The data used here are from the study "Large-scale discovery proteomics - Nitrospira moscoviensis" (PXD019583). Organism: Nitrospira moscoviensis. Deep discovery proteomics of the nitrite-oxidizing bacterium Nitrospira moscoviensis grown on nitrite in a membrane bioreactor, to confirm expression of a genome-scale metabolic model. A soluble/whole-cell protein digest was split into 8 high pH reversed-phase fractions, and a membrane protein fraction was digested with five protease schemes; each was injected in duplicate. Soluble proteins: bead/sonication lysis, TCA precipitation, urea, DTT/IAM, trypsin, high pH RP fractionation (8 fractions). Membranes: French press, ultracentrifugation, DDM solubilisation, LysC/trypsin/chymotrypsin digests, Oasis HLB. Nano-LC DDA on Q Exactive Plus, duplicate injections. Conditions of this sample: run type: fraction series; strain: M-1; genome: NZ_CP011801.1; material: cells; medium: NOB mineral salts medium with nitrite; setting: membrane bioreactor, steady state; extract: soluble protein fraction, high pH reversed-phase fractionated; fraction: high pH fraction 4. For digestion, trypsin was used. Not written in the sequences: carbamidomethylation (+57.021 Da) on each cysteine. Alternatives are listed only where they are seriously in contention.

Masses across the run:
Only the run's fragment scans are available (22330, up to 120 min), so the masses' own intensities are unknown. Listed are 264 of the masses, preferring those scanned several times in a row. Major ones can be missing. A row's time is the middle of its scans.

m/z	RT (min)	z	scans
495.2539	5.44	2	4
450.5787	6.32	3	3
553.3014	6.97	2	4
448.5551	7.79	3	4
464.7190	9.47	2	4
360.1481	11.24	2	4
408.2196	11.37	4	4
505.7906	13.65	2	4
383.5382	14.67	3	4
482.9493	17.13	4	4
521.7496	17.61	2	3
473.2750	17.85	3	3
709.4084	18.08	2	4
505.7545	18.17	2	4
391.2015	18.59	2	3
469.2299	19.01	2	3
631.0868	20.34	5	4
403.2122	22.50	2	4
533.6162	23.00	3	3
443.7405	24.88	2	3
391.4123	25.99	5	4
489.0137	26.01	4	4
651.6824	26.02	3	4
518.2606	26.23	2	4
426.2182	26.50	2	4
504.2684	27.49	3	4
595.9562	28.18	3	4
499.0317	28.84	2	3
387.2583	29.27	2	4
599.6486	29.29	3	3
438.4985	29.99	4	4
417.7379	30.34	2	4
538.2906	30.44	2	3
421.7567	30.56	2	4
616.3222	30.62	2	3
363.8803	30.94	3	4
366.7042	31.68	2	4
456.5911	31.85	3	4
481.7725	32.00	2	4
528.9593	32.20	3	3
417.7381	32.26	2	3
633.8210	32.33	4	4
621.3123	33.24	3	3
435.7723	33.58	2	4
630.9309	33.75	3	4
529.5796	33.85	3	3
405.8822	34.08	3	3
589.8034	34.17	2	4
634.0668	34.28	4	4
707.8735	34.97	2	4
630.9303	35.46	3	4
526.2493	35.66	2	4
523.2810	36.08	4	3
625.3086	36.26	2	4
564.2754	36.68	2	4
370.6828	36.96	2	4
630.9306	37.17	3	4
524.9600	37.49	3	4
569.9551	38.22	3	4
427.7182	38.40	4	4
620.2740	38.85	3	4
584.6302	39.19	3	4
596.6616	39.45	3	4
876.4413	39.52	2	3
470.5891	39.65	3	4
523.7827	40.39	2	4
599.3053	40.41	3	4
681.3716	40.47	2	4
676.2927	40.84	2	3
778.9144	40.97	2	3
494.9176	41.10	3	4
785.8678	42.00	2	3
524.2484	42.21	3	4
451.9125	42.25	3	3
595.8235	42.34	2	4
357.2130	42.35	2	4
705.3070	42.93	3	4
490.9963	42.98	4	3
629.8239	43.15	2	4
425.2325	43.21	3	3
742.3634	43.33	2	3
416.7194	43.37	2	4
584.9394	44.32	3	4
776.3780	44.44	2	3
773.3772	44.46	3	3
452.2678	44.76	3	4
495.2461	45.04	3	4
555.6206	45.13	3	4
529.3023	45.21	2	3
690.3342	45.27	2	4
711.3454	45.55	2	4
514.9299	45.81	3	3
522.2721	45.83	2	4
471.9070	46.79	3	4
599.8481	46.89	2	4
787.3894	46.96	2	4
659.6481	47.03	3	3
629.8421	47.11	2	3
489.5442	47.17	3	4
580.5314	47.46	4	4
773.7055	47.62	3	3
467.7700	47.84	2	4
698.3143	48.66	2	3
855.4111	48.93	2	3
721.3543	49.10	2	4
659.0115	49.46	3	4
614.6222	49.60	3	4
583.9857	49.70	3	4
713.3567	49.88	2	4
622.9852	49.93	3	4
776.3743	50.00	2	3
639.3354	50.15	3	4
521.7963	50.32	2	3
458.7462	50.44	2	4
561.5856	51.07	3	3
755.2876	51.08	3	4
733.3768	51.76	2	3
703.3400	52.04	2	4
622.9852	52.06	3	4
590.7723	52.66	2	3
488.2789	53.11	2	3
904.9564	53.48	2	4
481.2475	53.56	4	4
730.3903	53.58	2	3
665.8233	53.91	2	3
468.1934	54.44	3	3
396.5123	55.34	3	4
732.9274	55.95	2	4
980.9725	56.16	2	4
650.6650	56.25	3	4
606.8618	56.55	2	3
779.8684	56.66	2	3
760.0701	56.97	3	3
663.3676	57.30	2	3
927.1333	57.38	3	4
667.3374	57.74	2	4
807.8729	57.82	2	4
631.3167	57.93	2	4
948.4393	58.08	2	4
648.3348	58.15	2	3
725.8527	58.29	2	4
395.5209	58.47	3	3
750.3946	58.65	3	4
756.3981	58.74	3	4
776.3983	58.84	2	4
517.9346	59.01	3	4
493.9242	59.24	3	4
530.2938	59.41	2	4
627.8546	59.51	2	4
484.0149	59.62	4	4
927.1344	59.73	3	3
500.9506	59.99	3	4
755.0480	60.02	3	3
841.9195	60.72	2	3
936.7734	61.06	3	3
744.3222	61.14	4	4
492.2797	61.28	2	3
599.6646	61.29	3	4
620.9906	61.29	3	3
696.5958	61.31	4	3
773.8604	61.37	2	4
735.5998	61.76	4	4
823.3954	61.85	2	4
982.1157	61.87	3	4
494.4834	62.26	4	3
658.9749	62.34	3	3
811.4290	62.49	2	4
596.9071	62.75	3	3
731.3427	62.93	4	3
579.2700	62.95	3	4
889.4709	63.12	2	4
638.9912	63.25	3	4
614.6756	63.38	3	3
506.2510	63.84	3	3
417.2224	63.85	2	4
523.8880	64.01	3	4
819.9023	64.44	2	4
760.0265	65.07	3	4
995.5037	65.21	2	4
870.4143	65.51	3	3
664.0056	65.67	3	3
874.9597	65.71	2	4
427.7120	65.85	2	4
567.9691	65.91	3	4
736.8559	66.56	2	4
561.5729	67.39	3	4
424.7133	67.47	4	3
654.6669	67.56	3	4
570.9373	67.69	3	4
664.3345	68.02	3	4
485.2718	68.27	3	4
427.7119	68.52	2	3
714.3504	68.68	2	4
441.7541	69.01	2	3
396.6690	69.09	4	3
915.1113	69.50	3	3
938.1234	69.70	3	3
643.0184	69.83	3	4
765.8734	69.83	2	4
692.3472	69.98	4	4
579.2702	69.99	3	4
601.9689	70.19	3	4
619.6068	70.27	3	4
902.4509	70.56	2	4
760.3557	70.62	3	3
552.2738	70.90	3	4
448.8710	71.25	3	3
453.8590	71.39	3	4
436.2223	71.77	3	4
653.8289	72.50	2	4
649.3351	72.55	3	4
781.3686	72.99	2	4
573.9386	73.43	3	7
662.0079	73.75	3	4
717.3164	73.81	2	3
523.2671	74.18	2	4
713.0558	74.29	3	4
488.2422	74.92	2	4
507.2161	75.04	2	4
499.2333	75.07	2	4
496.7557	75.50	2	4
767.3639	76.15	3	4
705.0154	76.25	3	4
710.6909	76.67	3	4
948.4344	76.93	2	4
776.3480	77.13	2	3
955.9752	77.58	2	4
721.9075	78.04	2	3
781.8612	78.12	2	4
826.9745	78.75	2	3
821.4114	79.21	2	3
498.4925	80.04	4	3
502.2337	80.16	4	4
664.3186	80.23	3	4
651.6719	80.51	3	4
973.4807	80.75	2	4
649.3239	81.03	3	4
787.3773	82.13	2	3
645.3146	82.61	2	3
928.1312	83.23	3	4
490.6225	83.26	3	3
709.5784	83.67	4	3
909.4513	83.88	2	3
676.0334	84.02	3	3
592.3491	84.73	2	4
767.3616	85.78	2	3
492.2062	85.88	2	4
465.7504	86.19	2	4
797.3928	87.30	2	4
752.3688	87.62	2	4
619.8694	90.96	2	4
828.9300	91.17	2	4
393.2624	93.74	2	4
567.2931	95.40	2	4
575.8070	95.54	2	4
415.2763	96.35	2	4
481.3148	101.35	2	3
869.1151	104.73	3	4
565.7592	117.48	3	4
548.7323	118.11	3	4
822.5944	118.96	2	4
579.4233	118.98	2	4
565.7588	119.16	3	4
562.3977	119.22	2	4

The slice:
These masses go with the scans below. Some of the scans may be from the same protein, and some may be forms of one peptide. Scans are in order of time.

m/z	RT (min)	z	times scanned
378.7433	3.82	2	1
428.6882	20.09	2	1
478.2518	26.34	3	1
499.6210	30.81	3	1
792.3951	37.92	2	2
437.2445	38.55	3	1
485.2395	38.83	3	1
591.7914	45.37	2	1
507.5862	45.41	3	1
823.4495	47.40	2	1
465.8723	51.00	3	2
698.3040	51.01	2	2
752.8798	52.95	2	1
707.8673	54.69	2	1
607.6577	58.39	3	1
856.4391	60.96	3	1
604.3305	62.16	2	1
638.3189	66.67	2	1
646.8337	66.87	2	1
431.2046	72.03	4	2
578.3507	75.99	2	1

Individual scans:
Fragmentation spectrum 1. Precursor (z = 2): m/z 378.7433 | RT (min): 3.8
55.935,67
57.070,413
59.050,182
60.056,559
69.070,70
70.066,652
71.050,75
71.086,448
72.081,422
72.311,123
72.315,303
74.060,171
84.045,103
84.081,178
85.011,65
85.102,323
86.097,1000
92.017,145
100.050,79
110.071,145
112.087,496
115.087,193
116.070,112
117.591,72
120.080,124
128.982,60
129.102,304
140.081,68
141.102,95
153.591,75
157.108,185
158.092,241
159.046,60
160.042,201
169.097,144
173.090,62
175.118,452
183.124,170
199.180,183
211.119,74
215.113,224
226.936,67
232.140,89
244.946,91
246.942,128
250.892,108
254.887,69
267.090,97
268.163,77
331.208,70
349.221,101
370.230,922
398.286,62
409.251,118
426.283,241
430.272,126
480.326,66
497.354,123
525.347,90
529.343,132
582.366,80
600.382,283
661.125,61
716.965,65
Fragment ions: 72.081 imm V; 112.087 imm R-NH3; 157.108 y1-H2O; 158.092 y1-NH3; 175.118 y1; 211.119 b2-NH3; 215.113 y2-NH3; 232.140 y2; 331.208 y3; 370.230 precursor-NH3++; 398.286 a4; 409.251 b4-NH3; 426.283 b4; 430.272 y4; 497.354 a5; 525.347 b5; 529.343 y5; 582.366 b6; 600.382 y6
ID: RAVVVGR (0.99)

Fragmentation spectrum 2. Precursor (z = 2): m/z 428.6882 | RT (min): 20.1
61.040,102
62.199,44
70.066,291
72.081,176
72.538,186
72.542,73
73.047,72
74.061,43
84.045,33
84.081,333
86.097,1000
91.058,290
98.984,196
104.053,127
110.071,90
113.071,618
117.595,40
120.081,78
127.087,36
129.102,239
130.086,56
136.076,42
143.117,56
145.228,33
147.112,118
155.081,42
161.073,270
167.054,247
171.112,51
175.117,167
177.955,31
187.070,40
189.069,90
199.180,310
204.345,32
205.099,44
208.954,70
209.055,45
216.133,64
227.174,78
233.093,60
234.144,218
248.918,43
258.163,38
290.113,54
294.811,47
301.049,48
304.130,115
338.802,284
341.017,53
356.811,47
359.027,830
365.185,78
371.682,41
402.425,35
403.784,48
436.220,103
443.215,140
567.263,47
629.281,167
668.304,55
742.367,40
Fragment ions: 74.061 imm T; 84.081 imm K-NH3; 104.053 imm M; 129.102 y1-H2O; 130.086 y1-NH3; 147.112 y1; 161.073 a2; 189.069 b2; 216.133 y2-H2O; 234.144 y2; 290.113 b3; 365.185 y3; 436.220 y4; 567.263 y5; 668.304 y6
ID: GMTMAMSK (0.90)

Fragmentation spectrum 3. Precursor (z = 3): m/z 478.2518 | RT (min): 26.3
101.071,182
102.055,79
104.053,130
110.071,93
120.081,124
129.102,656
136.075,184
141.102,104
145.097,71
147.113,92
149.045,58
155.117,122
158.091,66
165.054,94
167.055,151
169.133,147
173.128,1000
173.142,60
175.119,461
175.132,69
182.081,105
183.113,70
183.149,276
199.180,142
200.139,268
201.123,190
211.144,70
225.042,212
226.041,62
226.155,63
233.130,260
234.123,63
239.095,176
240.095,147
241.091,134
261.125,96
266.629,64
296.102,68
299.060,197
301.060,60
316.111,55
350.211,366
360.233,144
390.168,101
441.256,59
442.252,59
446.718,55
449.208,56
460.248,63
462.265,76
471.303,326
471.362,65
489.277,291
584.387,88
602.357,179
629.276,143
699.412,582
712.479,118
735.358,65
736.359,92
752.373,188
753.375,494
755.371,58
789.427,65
Fragment ions: 102.055 imm E; 104.053 imm M; 158.091 y1-NH3; 175.119 y1; 233.130 a2; 261.125 b2; 350.211 y6++; 360.233 y3; 390.168 b3; 489.277 y4; 602.357 y5; 699.412 y6
ID: M(+15.99)IESTGVPIEGKR (0.99)

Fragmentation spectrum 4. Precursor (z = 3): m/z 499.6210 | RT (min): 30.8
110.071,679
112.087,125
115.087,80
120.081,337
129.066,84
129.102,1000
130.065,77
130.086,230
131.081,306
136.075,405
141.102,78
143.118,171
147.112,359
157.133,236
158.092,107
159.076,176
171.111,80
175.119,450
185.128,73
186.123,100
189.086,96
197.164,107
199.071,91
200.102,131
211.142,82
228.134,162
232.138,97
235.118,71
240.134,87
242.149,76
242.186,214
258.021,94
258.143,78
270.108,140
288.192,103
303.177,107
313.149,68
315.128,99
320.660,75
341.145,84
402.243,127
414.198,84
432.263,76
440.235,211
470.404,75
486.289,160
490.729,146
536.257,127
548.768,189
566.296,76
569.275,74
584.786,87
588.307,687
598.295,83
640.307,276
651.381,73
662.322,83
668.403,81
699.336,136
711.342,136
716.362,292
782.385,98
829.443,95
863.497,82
Fragment ions: 112.087 imm R-NH3; 158.092 y1-NH3; 175.119 y1; 242.186 b2; 315.128 int(QGE); 402.243 y3; 414.198 int(GEQV); 588.307 y5; 651.381 b6-NH3; 668.403 b6; 699.336 y6-NH3; 716.362 y6; 829.443 y7
ID: LKVQAQIQGEQVR (0.99)

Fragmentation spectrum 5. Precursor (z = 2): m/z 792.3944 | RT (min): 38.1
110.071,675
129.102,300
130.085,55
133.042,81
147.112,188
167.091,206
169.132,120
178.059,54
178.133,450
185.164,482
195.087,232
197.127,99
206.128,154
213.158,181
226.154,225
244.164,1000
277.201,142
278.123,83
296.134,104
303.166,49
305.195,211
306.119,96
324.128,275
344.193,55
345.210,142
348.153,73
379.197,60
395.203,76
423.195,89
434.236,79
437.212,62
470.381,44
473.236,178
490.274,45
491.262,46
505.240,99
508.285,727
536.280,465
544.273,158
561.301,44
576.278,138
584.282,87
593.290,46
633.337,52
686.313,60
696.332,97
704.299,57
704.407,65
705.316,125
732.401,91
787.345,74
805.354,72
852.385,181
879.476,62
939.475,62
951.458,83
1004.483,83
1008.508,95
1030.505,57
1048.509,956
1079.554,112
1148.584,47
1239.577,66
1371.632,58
Fragment ions: 110.071 imm H; 129.102 y1-H2O; 130.085 y1-NH3; 133.042 imm C(cam); 147.112 y1; 167.091 int(GH-CO); 169.132 int(PV-CO); 185.164 a2; 195.087 int(GH); 197.127 int(PV); 213.158 b2; 226.154 y2-H2O; 244.164 y2; 306.119 int(EGH-H2O); 324.128 int(EGH); 344.193 int(PVF); 345.210 y3; 348.153 int(FEA); 423.195 int(VEGH); 473.236 int(PVFE); 505.240 y4; 508.285 a5; 536.280 b5; 544.273 int(PVFEA); 576.278 y5; 584.282 y10-H2O++; 593.290 y10++; 633.337 b6; 686.313 y12++; 704.299 int(PVFEAC); 704.407 a7; 705.316 y6; 732.401 b7; 852.385 y7; 879.476 b8; 951.458 y8; 1008.508 b9; 1030.505 y9-H2O; 1048.509 y9; 1079.554 b10; 1239.577 b11; 1371.632 y12
ID: LVEGHPVFEACTPK (0.99)

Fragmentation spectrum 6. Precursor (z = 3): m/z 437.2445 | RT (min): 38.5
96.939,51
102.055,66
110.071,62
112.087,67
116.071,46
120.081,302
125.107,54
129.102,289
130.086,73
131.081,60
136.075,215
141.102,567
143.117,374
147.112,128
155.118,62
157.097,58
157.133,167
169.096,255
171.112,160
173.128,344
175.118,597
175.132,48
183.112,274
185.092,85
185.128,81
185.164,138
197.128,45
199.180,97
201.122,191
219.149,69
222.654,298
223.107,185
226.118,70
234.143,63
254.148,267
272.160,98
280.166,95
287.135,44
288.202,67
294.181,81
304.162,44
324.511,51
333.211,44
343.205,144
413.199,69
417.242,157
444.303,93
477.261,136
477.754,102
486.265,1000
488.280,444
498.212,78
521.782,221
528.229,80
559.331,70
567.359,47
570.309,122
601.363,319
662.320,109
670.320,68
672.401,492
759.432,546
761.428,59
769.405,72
Fragment ions: 112.087 imm R-NH3; 143.117 a2; 171.112 b2; 175.118 y1; 222.654 y3++; 280.166 y4++; 413.199 int(PSLD); 444.303 y3; 477.261 y8-H2O++; 477.754 y8-NH3++; 486.265 y8++; 521.782 y9++; 528.229 int(PSLDD); 559.331 y4; 570.309 y10++
ID: VAPAPSLDDIRR (0.99)
Another precursor seems to contribute: LSALALER (2+), giving 201.122 b2; 272.160 b3; 304.162 y2; 417.242 y3; 488.280 y4; 601.363 y5; 672.401 y6; 759.432 y7

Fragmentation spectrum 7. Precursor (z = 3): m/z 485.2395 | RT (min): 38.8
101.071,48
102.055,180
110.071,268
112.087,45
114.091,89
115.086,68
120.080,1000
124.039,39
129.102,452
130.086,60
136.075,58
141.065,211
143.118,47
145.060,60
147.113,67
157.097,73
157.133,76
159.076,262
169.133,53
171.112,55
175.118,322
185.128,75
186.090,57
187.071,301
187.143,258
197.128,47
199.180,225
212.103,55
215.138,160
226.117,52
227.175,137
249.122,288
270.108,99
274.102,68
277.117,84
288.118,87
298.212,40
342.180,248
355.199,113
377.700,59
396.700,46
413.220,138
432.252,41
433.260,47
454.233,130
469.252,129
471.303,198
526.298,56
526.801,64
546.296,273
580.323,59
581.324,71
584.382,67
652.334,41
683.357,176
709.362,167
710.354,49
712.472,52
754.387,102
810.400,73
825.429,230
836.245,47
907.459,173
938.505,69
Fragment ions: 102.055 imm E; 112.087 imm R-NH3; 120.080 imm F; 175.118 y1; 249.122 a2; 277.117 b2; 396.700 y7-H2O++; 454.233 y8++; 652.334 y5; 709.362 y6; 810.400 y7; 907.459 y8
ID: FEGVNPTGSFKDR (0.99)
Another precursor seems to contribute: GETILIAAHGNSLR (3+), giving 187.071 b2; 288.118 b3; 546.296 y5; 683.357 y6; 754.387 y7; 825.429 y8

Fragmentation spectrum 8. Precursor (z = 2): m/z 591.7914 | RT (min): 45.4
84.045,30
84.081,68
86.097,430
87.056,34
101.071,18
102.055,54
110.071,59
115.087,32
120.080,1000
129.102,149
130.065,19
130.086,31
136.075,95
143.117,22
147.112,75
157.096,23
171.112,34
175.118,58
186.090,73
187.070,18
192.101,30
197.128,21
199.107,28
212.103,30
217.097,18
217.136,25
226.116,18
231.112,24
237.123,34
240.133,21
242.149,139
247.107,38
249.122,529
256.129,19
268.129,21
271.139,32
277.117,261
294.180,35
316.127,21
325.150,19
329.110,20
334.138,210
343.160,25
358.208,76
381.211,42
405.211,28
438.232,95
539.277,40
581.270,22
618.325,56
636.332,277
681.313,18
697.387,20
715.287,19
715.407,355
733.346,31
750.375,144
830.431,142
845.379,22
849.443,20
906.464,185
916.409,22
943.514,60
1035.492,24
Compared with scan 7, this peptide measures about 271.13 Da lighter. Shared peaks include that scan's b2. Shifted by that mass: scan 7's y5 to 381.211 (y3 here), y6 to 438.232 (y4 here), y7 to 539.277 (y5 here), y8 to 636.332 (y6 here).
Fragment ions: 84.045 imm E-H2O; 84.081 imm K-NH3; 87.056 imm N; 102.055 imm E; 120.080 imm F; 129.102 y1-H2O; 130.086 y1-NH3; 147.112 y1; 157.096 int(GV); 171.112 int(PT-CO); 187.070 int(EG); 199.107 int(PT); 212.103 int(NP); 249.122 a2; 256.129 int(PTG); 271.139 int(GVN); 277.117 b2; 294.180 y2; 316.127 b3-H2O; 334.138 b3; 343.160 int(PTGS); 381.211 y3; 438.232 y4; 539.277 y5; 618.325 y6-H2O; 636.332 y6; 733.346 y7-NH3; 750.375 y7; 849.443 y8; 906.464 y9
ID: FEGVNPTGSFK (0.99)

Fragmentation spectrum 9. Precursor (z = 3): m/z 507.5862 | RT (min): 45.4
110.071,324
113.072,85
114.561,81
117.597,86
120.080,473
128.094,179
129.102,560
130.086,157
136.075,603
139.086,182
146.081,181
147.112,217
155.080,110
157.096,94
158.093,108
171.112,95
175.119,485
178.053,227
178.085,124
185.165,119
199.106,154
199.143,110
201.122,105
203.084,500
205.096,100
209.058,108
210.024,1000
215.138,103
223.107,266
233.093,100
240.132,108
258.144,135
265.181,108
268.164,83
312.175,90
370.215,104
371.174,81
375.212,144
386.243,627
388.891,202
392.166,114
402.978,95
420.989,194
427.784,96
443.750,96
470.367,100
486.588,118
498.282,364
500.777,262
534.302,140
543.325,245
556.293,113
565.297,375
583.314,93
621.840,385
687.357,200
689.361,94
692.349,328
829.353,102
Fragment ions: 158.093 y1-NH3; 175.119 y1; 265.181 y4++; 386.243 y6++; 392.166 b3; 443.750 y7++; 500.777 y8++; 556.293 y9-H2O++; 565.297 y9++; 621.840 y10++; 687.357 y11++
ID: M(+15.99)MIENDLEVVRR (0.95)

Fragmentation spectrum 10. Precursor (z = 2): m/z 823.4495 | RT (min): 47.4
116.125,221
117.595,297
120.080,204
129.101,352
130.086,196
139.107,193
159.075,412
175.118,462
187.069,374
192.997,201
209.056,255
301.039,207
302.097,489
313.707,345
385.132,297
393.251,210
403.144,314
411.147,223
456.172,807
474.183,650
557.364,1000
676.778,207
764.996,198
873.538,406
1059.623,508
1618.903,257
Fragment ions: 129.101 y1-H2O; 130.086 y1-NH3; 159.075 a2; 187.069 b2; 302.097 b3; 385.132 b4-H2O; 403.144 b4; 456.172 b5-H2O; 474.183 b5; 557.364 y5; 873.538 y8; 1059.623 y10
ID: DADTAISVSTKPLTVK (0.90)

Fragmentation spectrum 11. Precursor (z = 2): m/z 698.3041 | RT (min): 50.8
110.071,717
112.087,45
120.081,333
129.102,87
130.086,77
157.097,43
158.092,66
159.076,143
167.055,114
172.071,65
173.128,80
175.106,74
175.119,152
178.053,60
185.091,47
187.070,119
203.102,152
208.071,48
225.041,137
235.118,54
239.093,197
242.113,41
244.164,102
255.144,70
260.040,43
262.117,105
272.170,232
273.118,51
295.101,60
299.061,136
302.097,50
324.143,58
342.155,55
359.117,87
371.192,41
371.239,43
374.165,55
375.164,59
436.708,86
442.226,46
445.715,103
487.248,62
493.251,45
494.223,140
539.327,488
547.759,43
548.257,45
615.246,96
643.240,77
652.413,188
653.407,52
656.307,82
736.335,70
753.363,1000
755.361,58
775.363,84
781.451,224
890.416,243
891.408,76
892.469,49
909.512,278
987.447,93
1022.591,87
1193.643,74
Fragment ions: 110.071 imm H; 112.087 imm R-NH3; 120.081 imm F; 158.092 y1-NH3; 159.076 a2; 175.119 y1; 187.070 b2; 235.118 int(HP); 262.117 int(NF); 302.097 b3; 342.155 int(GFH); 359.117 b4; 375.164 int(PYN); 445.715 y7++; 493.251 y4; 547.759 y9++; 548.257 y9++ M+1; 615.246 a6; 643.240 b6; 656.307 y5; 736.335 y6-NH3; 753.363 y6; 890.416 y7
ID: DADGFHPYNFGR (0.99)
Another precursor seems to contribute: TTGNLQELPAVPR (2+), giving 203.102 b2; 272.170 y2; 371.239 y3; 374.165 b4; 487.248 b5; 539.327 y5; 652.413 y6; 781.451 y7; 909.512 y8; 1022.591 y9

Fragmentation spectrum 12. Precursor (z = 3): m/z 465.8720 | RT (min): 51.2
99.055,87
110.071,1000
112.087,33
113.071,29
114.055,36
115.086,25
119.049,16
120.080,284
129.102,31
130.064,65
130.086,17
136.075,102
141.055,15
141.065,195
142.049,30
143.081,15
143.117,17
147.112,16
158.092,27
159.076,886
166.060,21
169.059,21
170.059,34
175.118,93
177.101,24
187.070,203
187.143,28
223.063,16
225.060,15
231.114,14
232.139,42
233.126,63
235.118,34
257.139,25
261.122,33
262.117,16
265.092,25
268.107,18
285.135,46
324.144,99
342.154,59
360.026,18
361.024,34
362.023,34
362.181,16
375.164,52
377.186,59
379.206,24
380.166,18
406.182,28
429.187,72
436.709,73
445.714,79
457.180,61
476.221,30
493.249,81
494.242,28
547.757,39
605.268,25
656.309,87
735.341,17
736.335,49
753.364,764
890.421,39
The same neutral mass as scan 11, in a different charge state and at about the same time. The peaks in common include that scan's b2, y1, y4, y5, y6, y7, y7++ and y9++.
Fragment ions: 110.071 imm H; 112.087 imm R-NH3; 120.080 imm F; 136.075 imm Y; 158.092 y1-NH3; 159.076 a2; 169.059 b2-H2O; 175.118 y1; 187.070 b2; 232.139 y2; 233.126 int(PY-CO); 235.118 int(HP); 257.139 int(FH-CO); 261.122 int(PY); 262.117 int(NF); 285.135 int(FH); 342.154 int(GFH); 362.181 y3-NH3; 375.164 int(PYN); 377.186 y6++; 379.206 y3; 445.714 y7++; 457.180 int(DGFH); 476.221 y4-NH3; 493.249 y4; 547.757 y9++; 605.268 y10++; 656.309 y5; 736.335 y6-NH3; 753.364 y6; 890.421 y7
ID: DADGFHPYNFGR (0.99)

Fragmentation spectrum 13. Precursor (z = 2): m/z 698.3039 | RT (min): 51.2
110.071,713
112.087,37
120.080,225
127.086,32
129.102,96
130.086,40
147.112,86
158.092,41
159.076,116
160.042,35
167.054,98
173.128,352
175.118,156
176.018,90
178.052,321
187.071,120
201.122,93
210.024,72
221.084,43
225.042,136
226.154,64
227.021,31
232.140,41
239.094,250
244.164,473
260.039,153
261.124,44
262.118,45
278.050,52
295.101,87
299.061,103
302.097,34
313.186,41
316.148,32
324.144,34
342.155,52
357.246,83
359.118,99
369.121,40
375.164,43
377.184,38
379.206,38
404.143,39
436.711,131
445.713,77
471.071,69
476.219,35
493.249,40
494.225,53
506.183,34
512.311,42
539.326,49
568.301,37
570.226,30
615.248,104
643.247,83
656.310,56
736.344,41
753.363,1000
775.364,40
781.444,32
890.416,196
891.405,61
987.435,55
Same precursor as scan 11 and at about the same time. Shared peaks include scan 11's b4, b6, y1, y4, y5, y6, y7 and y7++.
Fragment ions: 110.071 imm H; 112.087 imm R-NH3; 120.080 imm F; 158.092 y1-NH3; 159.076 a2; 175.118 y1; 187.071 b2; 232.140 y2; 261.124 int(PY); 262.118 int(NF); 302.097 b3; 342.155 int(GFH); 359.118 b4; 375.164 int(PYN); 377.184 y6++; 379.206 y3; 445.713 y7++; 476.219 y4-NH3; 493.249 y4; 506.183 b5; 615.248 a6; 643.247 b6; 656.310 y5; 736.344 y6-NH3; 753.363 y6; 890.416 y7
ID: DADGFHPYNFGR (0.99)

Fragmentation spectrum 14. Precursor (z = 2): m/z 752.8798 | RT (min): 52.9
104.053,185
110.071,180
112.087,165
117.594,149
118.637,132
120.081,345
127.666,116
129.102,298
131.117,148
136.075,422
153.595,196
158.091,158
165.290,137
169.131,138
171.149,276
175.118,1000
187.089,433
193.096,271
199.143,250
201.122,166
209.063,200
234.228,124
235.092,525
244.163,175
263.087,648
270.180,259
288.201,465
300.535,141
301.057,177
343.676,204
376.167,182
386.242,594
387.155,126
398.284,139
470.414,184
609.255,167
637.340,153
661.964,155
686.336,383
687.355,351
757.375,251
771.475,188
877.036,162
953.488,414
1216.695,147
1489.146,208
Compared with scan 9, the neutral mass is about 15.99 Da lighter. Shared peaks include that scan's y1, y6++ and y11++. Moved by the same mass: that scan's b3 to 376.167.
Fragment ions: 104.053 imm M; 112.087 imm R-NH3; 158.091 y1-NH3; 175.118 y1; 235.092 a2; 263.087 b2; 376.167 b3; 386.242 y6++; 687.355 y11++; 771.475 y6
ID: MMIENDLEVVRR (0.90)

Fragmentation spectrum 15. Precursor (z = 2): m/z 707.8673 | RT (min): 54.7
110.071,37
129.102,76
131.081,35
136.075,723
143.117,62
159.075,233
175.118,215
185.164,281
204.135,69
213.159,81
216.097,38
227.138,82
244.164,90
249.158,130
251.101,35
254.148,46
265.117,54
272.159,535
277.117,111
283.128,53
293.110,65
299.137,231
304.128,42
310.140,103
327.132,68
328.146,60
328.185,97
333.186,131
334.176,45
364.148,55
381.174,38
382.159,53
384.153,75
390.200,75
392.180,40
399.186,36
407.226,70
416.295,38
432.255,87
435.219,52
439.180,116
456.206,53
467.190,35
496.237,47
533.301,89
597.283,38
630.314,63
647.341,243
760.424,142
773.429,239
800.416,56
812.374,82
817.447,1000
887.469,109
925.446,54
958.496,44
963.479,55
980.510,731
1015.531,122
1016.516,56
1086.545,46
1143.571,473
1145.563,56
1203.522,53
Fragment ions: 131.081 a2; 136.075 imm Y; 159.075 b2; 175.118 y1; 216.097 int(NT); 244.164 a3; 254.148 b3-H2O; 272.159 b3; 299.137 int(YY-CO); 327.132 int(YY); 333.186 y3; 334.176 int(GIY); 384.153 int(YYG); 407.226 a4; 432.255 y4; 435.219 b4; 533.301 y5; 630.314 y6-NH3; 647.341 y6; 760.424 y7; 800.416 y8-NH3; 817.447 y8; 963.479 y9-NH3; 980.510 y9; 1143.571 y10
ID: TGIYYGLNTVGTR (0.99)
Another precursor seems to contribute: IVDYLSQTYEGK (2+), giving 204.135 y2; 213.159 b2; 328.185 b3; 496.237 y4; 597.283 y5; 812.374 y7

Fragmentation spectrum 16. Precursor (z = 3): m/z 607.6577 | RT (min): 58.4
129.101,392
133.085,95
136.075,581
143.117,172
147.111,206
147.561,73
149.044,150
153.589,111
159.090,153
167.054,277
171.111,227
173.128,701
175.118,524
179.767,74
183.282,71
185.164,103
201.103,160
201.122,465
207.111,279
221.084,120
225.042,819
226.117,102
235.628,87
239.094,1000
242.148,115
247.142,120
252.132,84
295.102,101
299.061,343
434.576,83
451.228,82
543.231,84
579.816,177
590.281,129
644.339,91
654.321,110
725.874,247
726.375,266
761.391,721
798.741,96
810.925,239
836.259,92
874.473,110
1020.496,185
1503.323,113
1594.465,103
Fragment ions: 136.075 imm Y; 173.128 a2; 175.118 y1; 201.122 b2; 579.816 y10++; 644.339 y11++; 725.874 y12++; 726.375 y12++ M+1; 761.391 y13++; 810.925 y14++; 874.473 y8
ID: SLVAYEQRPAVVAFDR (0.90)

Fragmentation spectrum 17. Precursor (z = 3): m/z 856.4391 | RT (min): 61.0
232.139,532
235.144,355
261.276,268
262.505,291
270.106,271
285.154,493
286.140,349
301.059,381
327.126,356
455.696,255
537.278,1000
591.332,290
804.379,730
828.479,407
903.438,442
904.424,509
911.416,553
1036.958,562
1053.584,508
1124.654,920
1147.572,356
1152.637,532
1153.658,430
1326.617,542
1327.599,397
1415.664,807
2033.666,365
Fragment ions: 270.106 int(PGN(+0.98)); 327.126 int(PGN(+0.98)G); 804.379 y8; 828.479 b7; 903.438 y9; 1053.584 b10; 1124.654 a11; 1152.637 b11; 1415.664 y15
ID: LLRPANYPAGVPGN(+0.98)GSVVVESAGGER (0.40); else anything else (0.60)

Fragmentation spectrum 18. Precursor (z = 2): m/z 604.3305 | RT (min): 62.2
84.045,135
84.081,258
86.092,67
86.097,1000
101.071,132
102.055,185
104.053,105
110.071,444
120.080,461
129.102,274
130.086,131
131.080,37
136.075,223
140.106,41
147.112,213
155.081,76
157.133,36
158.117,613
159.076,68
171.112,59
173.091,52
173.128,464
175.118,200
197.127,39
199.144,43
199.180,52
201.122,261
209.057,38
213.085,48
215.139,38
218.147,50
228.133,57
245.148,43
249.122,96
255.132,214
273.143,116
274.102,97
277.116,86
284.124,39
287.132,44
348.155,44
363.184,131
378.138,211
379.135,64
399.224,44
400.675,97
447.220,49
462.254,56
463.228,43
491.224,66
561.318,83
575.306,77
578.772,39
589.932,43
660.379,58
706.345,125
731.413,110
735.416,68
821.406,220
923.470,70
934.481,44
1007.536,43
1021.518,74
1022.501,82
Fragment ions: 84.045 imm E-H2O; 84.081 imm K-NH3; 86.097 imm L/I; 102.055 imm E; 120.080 imm F; 129.102 y1-H2O; 130.086 y1-NH3; 147.112 y1; 173.128 a2; 201.122 b2; 348.155 int(FEA); 363.184 y3; 447.220 int(FEAV); 462.254 y4; 561.318 y5; 1007.536 y9
ID: SLFEAVVVTDK (0.99)

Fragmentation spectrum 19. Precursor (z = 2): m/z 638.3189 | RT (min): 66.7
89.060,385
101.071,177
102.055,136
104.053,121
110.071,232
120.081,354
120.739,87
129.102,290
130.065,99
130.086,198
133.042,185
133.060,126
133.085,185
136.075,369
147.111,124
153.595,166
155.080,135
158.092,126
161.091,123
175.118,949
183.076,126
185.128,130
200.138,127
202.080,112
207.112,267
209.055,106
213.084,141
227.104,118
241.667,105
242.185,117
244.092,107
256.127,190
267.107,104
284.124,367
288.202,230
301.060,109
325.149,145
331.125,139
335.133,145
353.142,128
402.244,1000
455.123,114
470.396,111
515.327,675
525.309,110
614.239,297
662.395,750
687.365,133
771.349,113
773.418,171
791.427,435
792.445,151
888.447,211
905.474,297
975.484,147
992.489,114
Fragment ions: 101.071 imm Q; 102.055 imm E; 120.081 imm F; 155.080 a2; 158.092 y1-NH3; 175.118 y1; 183.076 b2; 202.080 int(SN); 244.092 int(NE); 256.127 a3; 284.124 b3; 288.202 y2; 331.125 int(SNE); 353.142 b4-H2O; 402.244 y3; 515.327 y4; 614.239 b6; 662.395 y5; 888.447 y7-NH3; 905.474 y7; 975.484 y8-NH3
ID: (-17.03)-QATSNEFINIR (0.99)

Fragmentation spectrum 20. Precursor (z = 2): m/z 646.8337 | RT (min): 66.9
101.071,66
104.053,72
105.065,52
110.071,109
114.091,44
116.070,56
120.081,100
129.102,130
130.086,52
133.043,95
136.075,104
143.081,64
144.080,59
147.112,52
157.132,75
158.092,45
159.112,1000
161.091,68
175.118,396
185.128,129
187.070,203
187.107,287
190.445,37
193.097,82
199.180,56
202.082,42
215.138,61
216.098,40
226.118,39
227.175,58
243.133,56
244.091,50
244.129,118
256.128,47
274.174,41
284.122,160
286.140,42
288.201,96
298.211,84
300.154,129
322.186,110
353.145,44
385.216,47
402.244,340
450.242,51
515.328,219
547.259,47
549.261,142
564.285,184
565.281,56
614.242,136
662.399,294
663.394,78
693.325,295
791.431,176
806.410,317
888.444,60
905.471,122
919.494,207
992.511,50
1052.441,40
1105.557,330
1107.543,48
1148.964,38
Against scan 19, this peptide measures about 17.03 Da heavier. Shared peaks include that scan's y1, y2, y3, y4, y5 and y7.
Fragment ions: 101.071 a1; 120.081 imm F; 158.092 y1-NH3; 175.118 y1; 284.122 b3-NH3; 288.201 y2; 385.216 y3-NH3; 402.244 y3; 515.328 y4; 614.242 b6-NH3; 662.399 y5; 791.431 y6; 905.471 y7; 992.511 y8
ID: QATSNEFINIR (0.99)
Another precursor seems to contribute: SVGELLENQFR (2+), giving 187.107 b2; 244.129 b3; 322.186 y2; 450.242 y3; 564.285 y4; 693.325 y5; 806.410 y6; 919.494 y7; 1105.557 y9

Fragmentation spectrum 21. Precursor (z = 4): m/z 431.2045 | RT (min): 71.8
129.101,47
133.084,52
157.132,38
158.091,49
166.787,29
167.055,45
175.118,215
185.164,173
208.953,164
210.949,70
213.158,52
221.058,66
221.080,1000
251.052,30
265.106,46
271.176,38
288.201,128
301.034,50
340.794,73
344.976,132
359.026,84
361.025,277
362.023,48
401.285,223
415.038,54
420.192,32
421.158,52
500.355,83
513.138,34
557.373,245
Fragment ions: none
ID: none found

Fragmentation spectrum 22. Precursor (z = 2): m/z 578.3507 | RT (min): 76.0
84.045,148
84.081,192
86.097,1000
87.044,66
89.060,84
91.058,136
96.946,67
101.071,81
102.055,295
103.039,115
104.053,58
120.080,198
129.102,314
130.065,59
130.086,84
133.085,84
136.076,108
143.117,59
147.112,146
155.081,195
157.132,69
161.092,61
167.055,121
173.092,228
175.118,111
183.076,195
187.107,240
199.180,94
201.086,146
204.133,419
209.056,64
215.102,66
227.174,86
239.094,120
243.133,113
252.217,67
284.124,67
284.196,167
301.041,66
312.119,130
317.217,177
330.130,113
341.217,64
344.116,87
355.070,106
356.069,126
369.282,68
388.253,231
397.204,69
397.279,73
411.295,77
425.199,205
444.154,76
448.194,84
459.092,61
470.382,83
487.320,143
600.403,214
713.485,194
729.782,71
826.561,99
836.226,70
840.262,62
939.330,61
Fragment ions: 84.045 imm E-H2O; 84.081 imm K-NH3; 86.097 imm L/I; 102.055 a1; 129.102 y1-H2O; 130.086 y1-NH3; 147.112 y1; 173.092 a2; 183.076 b2-H2O; 187.107 y2-NH3; 199.180 int(LL-CO); 201.086 b2; 204.133 y2; 227.174 int(LL); 243.133 int(EL); 284.196 int(LVA); 312.119 b3-H2O; 317.217 y3; 330.130 b3; 341.217 int(VAIG); 388.253 y4; 397.279 int(LLVA); 425.199 b4-H2O; 487.320 y5; 600.403 y6; 713.485 y7; 826.561 y8
ID: EAELLLVAIGK (0.99)

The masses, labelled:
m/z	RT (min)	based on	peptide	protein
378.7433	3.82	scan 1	RAVVVGR	folD
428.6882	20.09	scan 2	GMTMAMSK	thrC
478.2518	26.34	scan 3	M(+15.99)IESTGVPIEGKR	folD
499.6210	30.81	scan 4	LKVQAQIQGEQVR	Nucleotide-binding protein NITMOv2_0611 (A0A0K2G8W6)
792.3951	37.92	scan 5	LVEGHPVFEACTPK	folD
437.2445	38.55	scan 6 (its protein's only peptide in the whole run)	VAPAPSLDDIRR	pncB (rests on one peptide)
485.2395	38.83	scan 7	FEGVNPTGSFKDR	thrC
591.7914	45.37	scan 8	FEGVNPTGSFK	thrC
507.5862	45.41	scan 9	M(+15.99)MIENDLEVVRR	MUR
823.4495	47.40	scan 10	DADTAISVSTKPLTVK	thrC
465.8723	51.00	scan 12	DADGFHPYNFGR	folD
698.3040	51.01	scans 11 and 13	DADGFHPYNFGR	folD
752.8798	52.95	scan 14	MMIENDLEVVRR	MUR
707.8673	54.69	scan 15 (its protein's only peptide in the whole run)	TGIYYGLNTVGTR	PqqD family protein (A0A0K2GDB8) (rests on one peptide)
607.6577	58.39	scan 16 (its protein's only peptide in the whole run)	SLVAYEQRPAVVAFDR	AMP-dependent synthetase and ligase (A0A0K2GDX8) (rests on one peptide)
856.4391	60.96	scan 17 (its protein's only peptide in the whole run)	LLRPANYPAGVPGN(+0.98)GSVVVESAGGER (only a guess)	Metallophosphoesterase (A0A0K2GI66), if the peptide is right (rests on one peptide)
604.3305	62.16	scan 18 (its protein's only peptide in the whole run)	SLFEAVVVTDK	Right handed beta helix domain-containing protein (A0A0K2G8Y9) (rests on one peptide)
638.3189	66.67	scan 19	(-17.03)-QATSNEFINIR	MUR
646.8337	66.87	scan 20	QATSNEFINIR	MUR
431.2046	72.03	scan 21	unlabelled	-
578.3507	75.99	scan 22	EAELLLVAIGK	folD

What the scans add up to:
- Scans 1, 3, 5, 11, 12, 13 and 22: 5 peptides of Bifunctional protein FolD (folD, A0A0K2G8C4). These scans cover residues 119-144, 149-167 and 202-212 of its 286 residues.
- Scans 2, 7, 8 and 10: 4 peptides of Threonine synthase (thrC, A0A0K2GIS5). These scans cover residues 53-73 and 325-340 of its 352 residues.
- Scans 9, 14, 19 and 20: 2 peptides of GDP-mannose 4,6-dehydratase (MUR, A0A0K2GG12). These scans cover residues 43-53 and 319-330 of its 342 residues.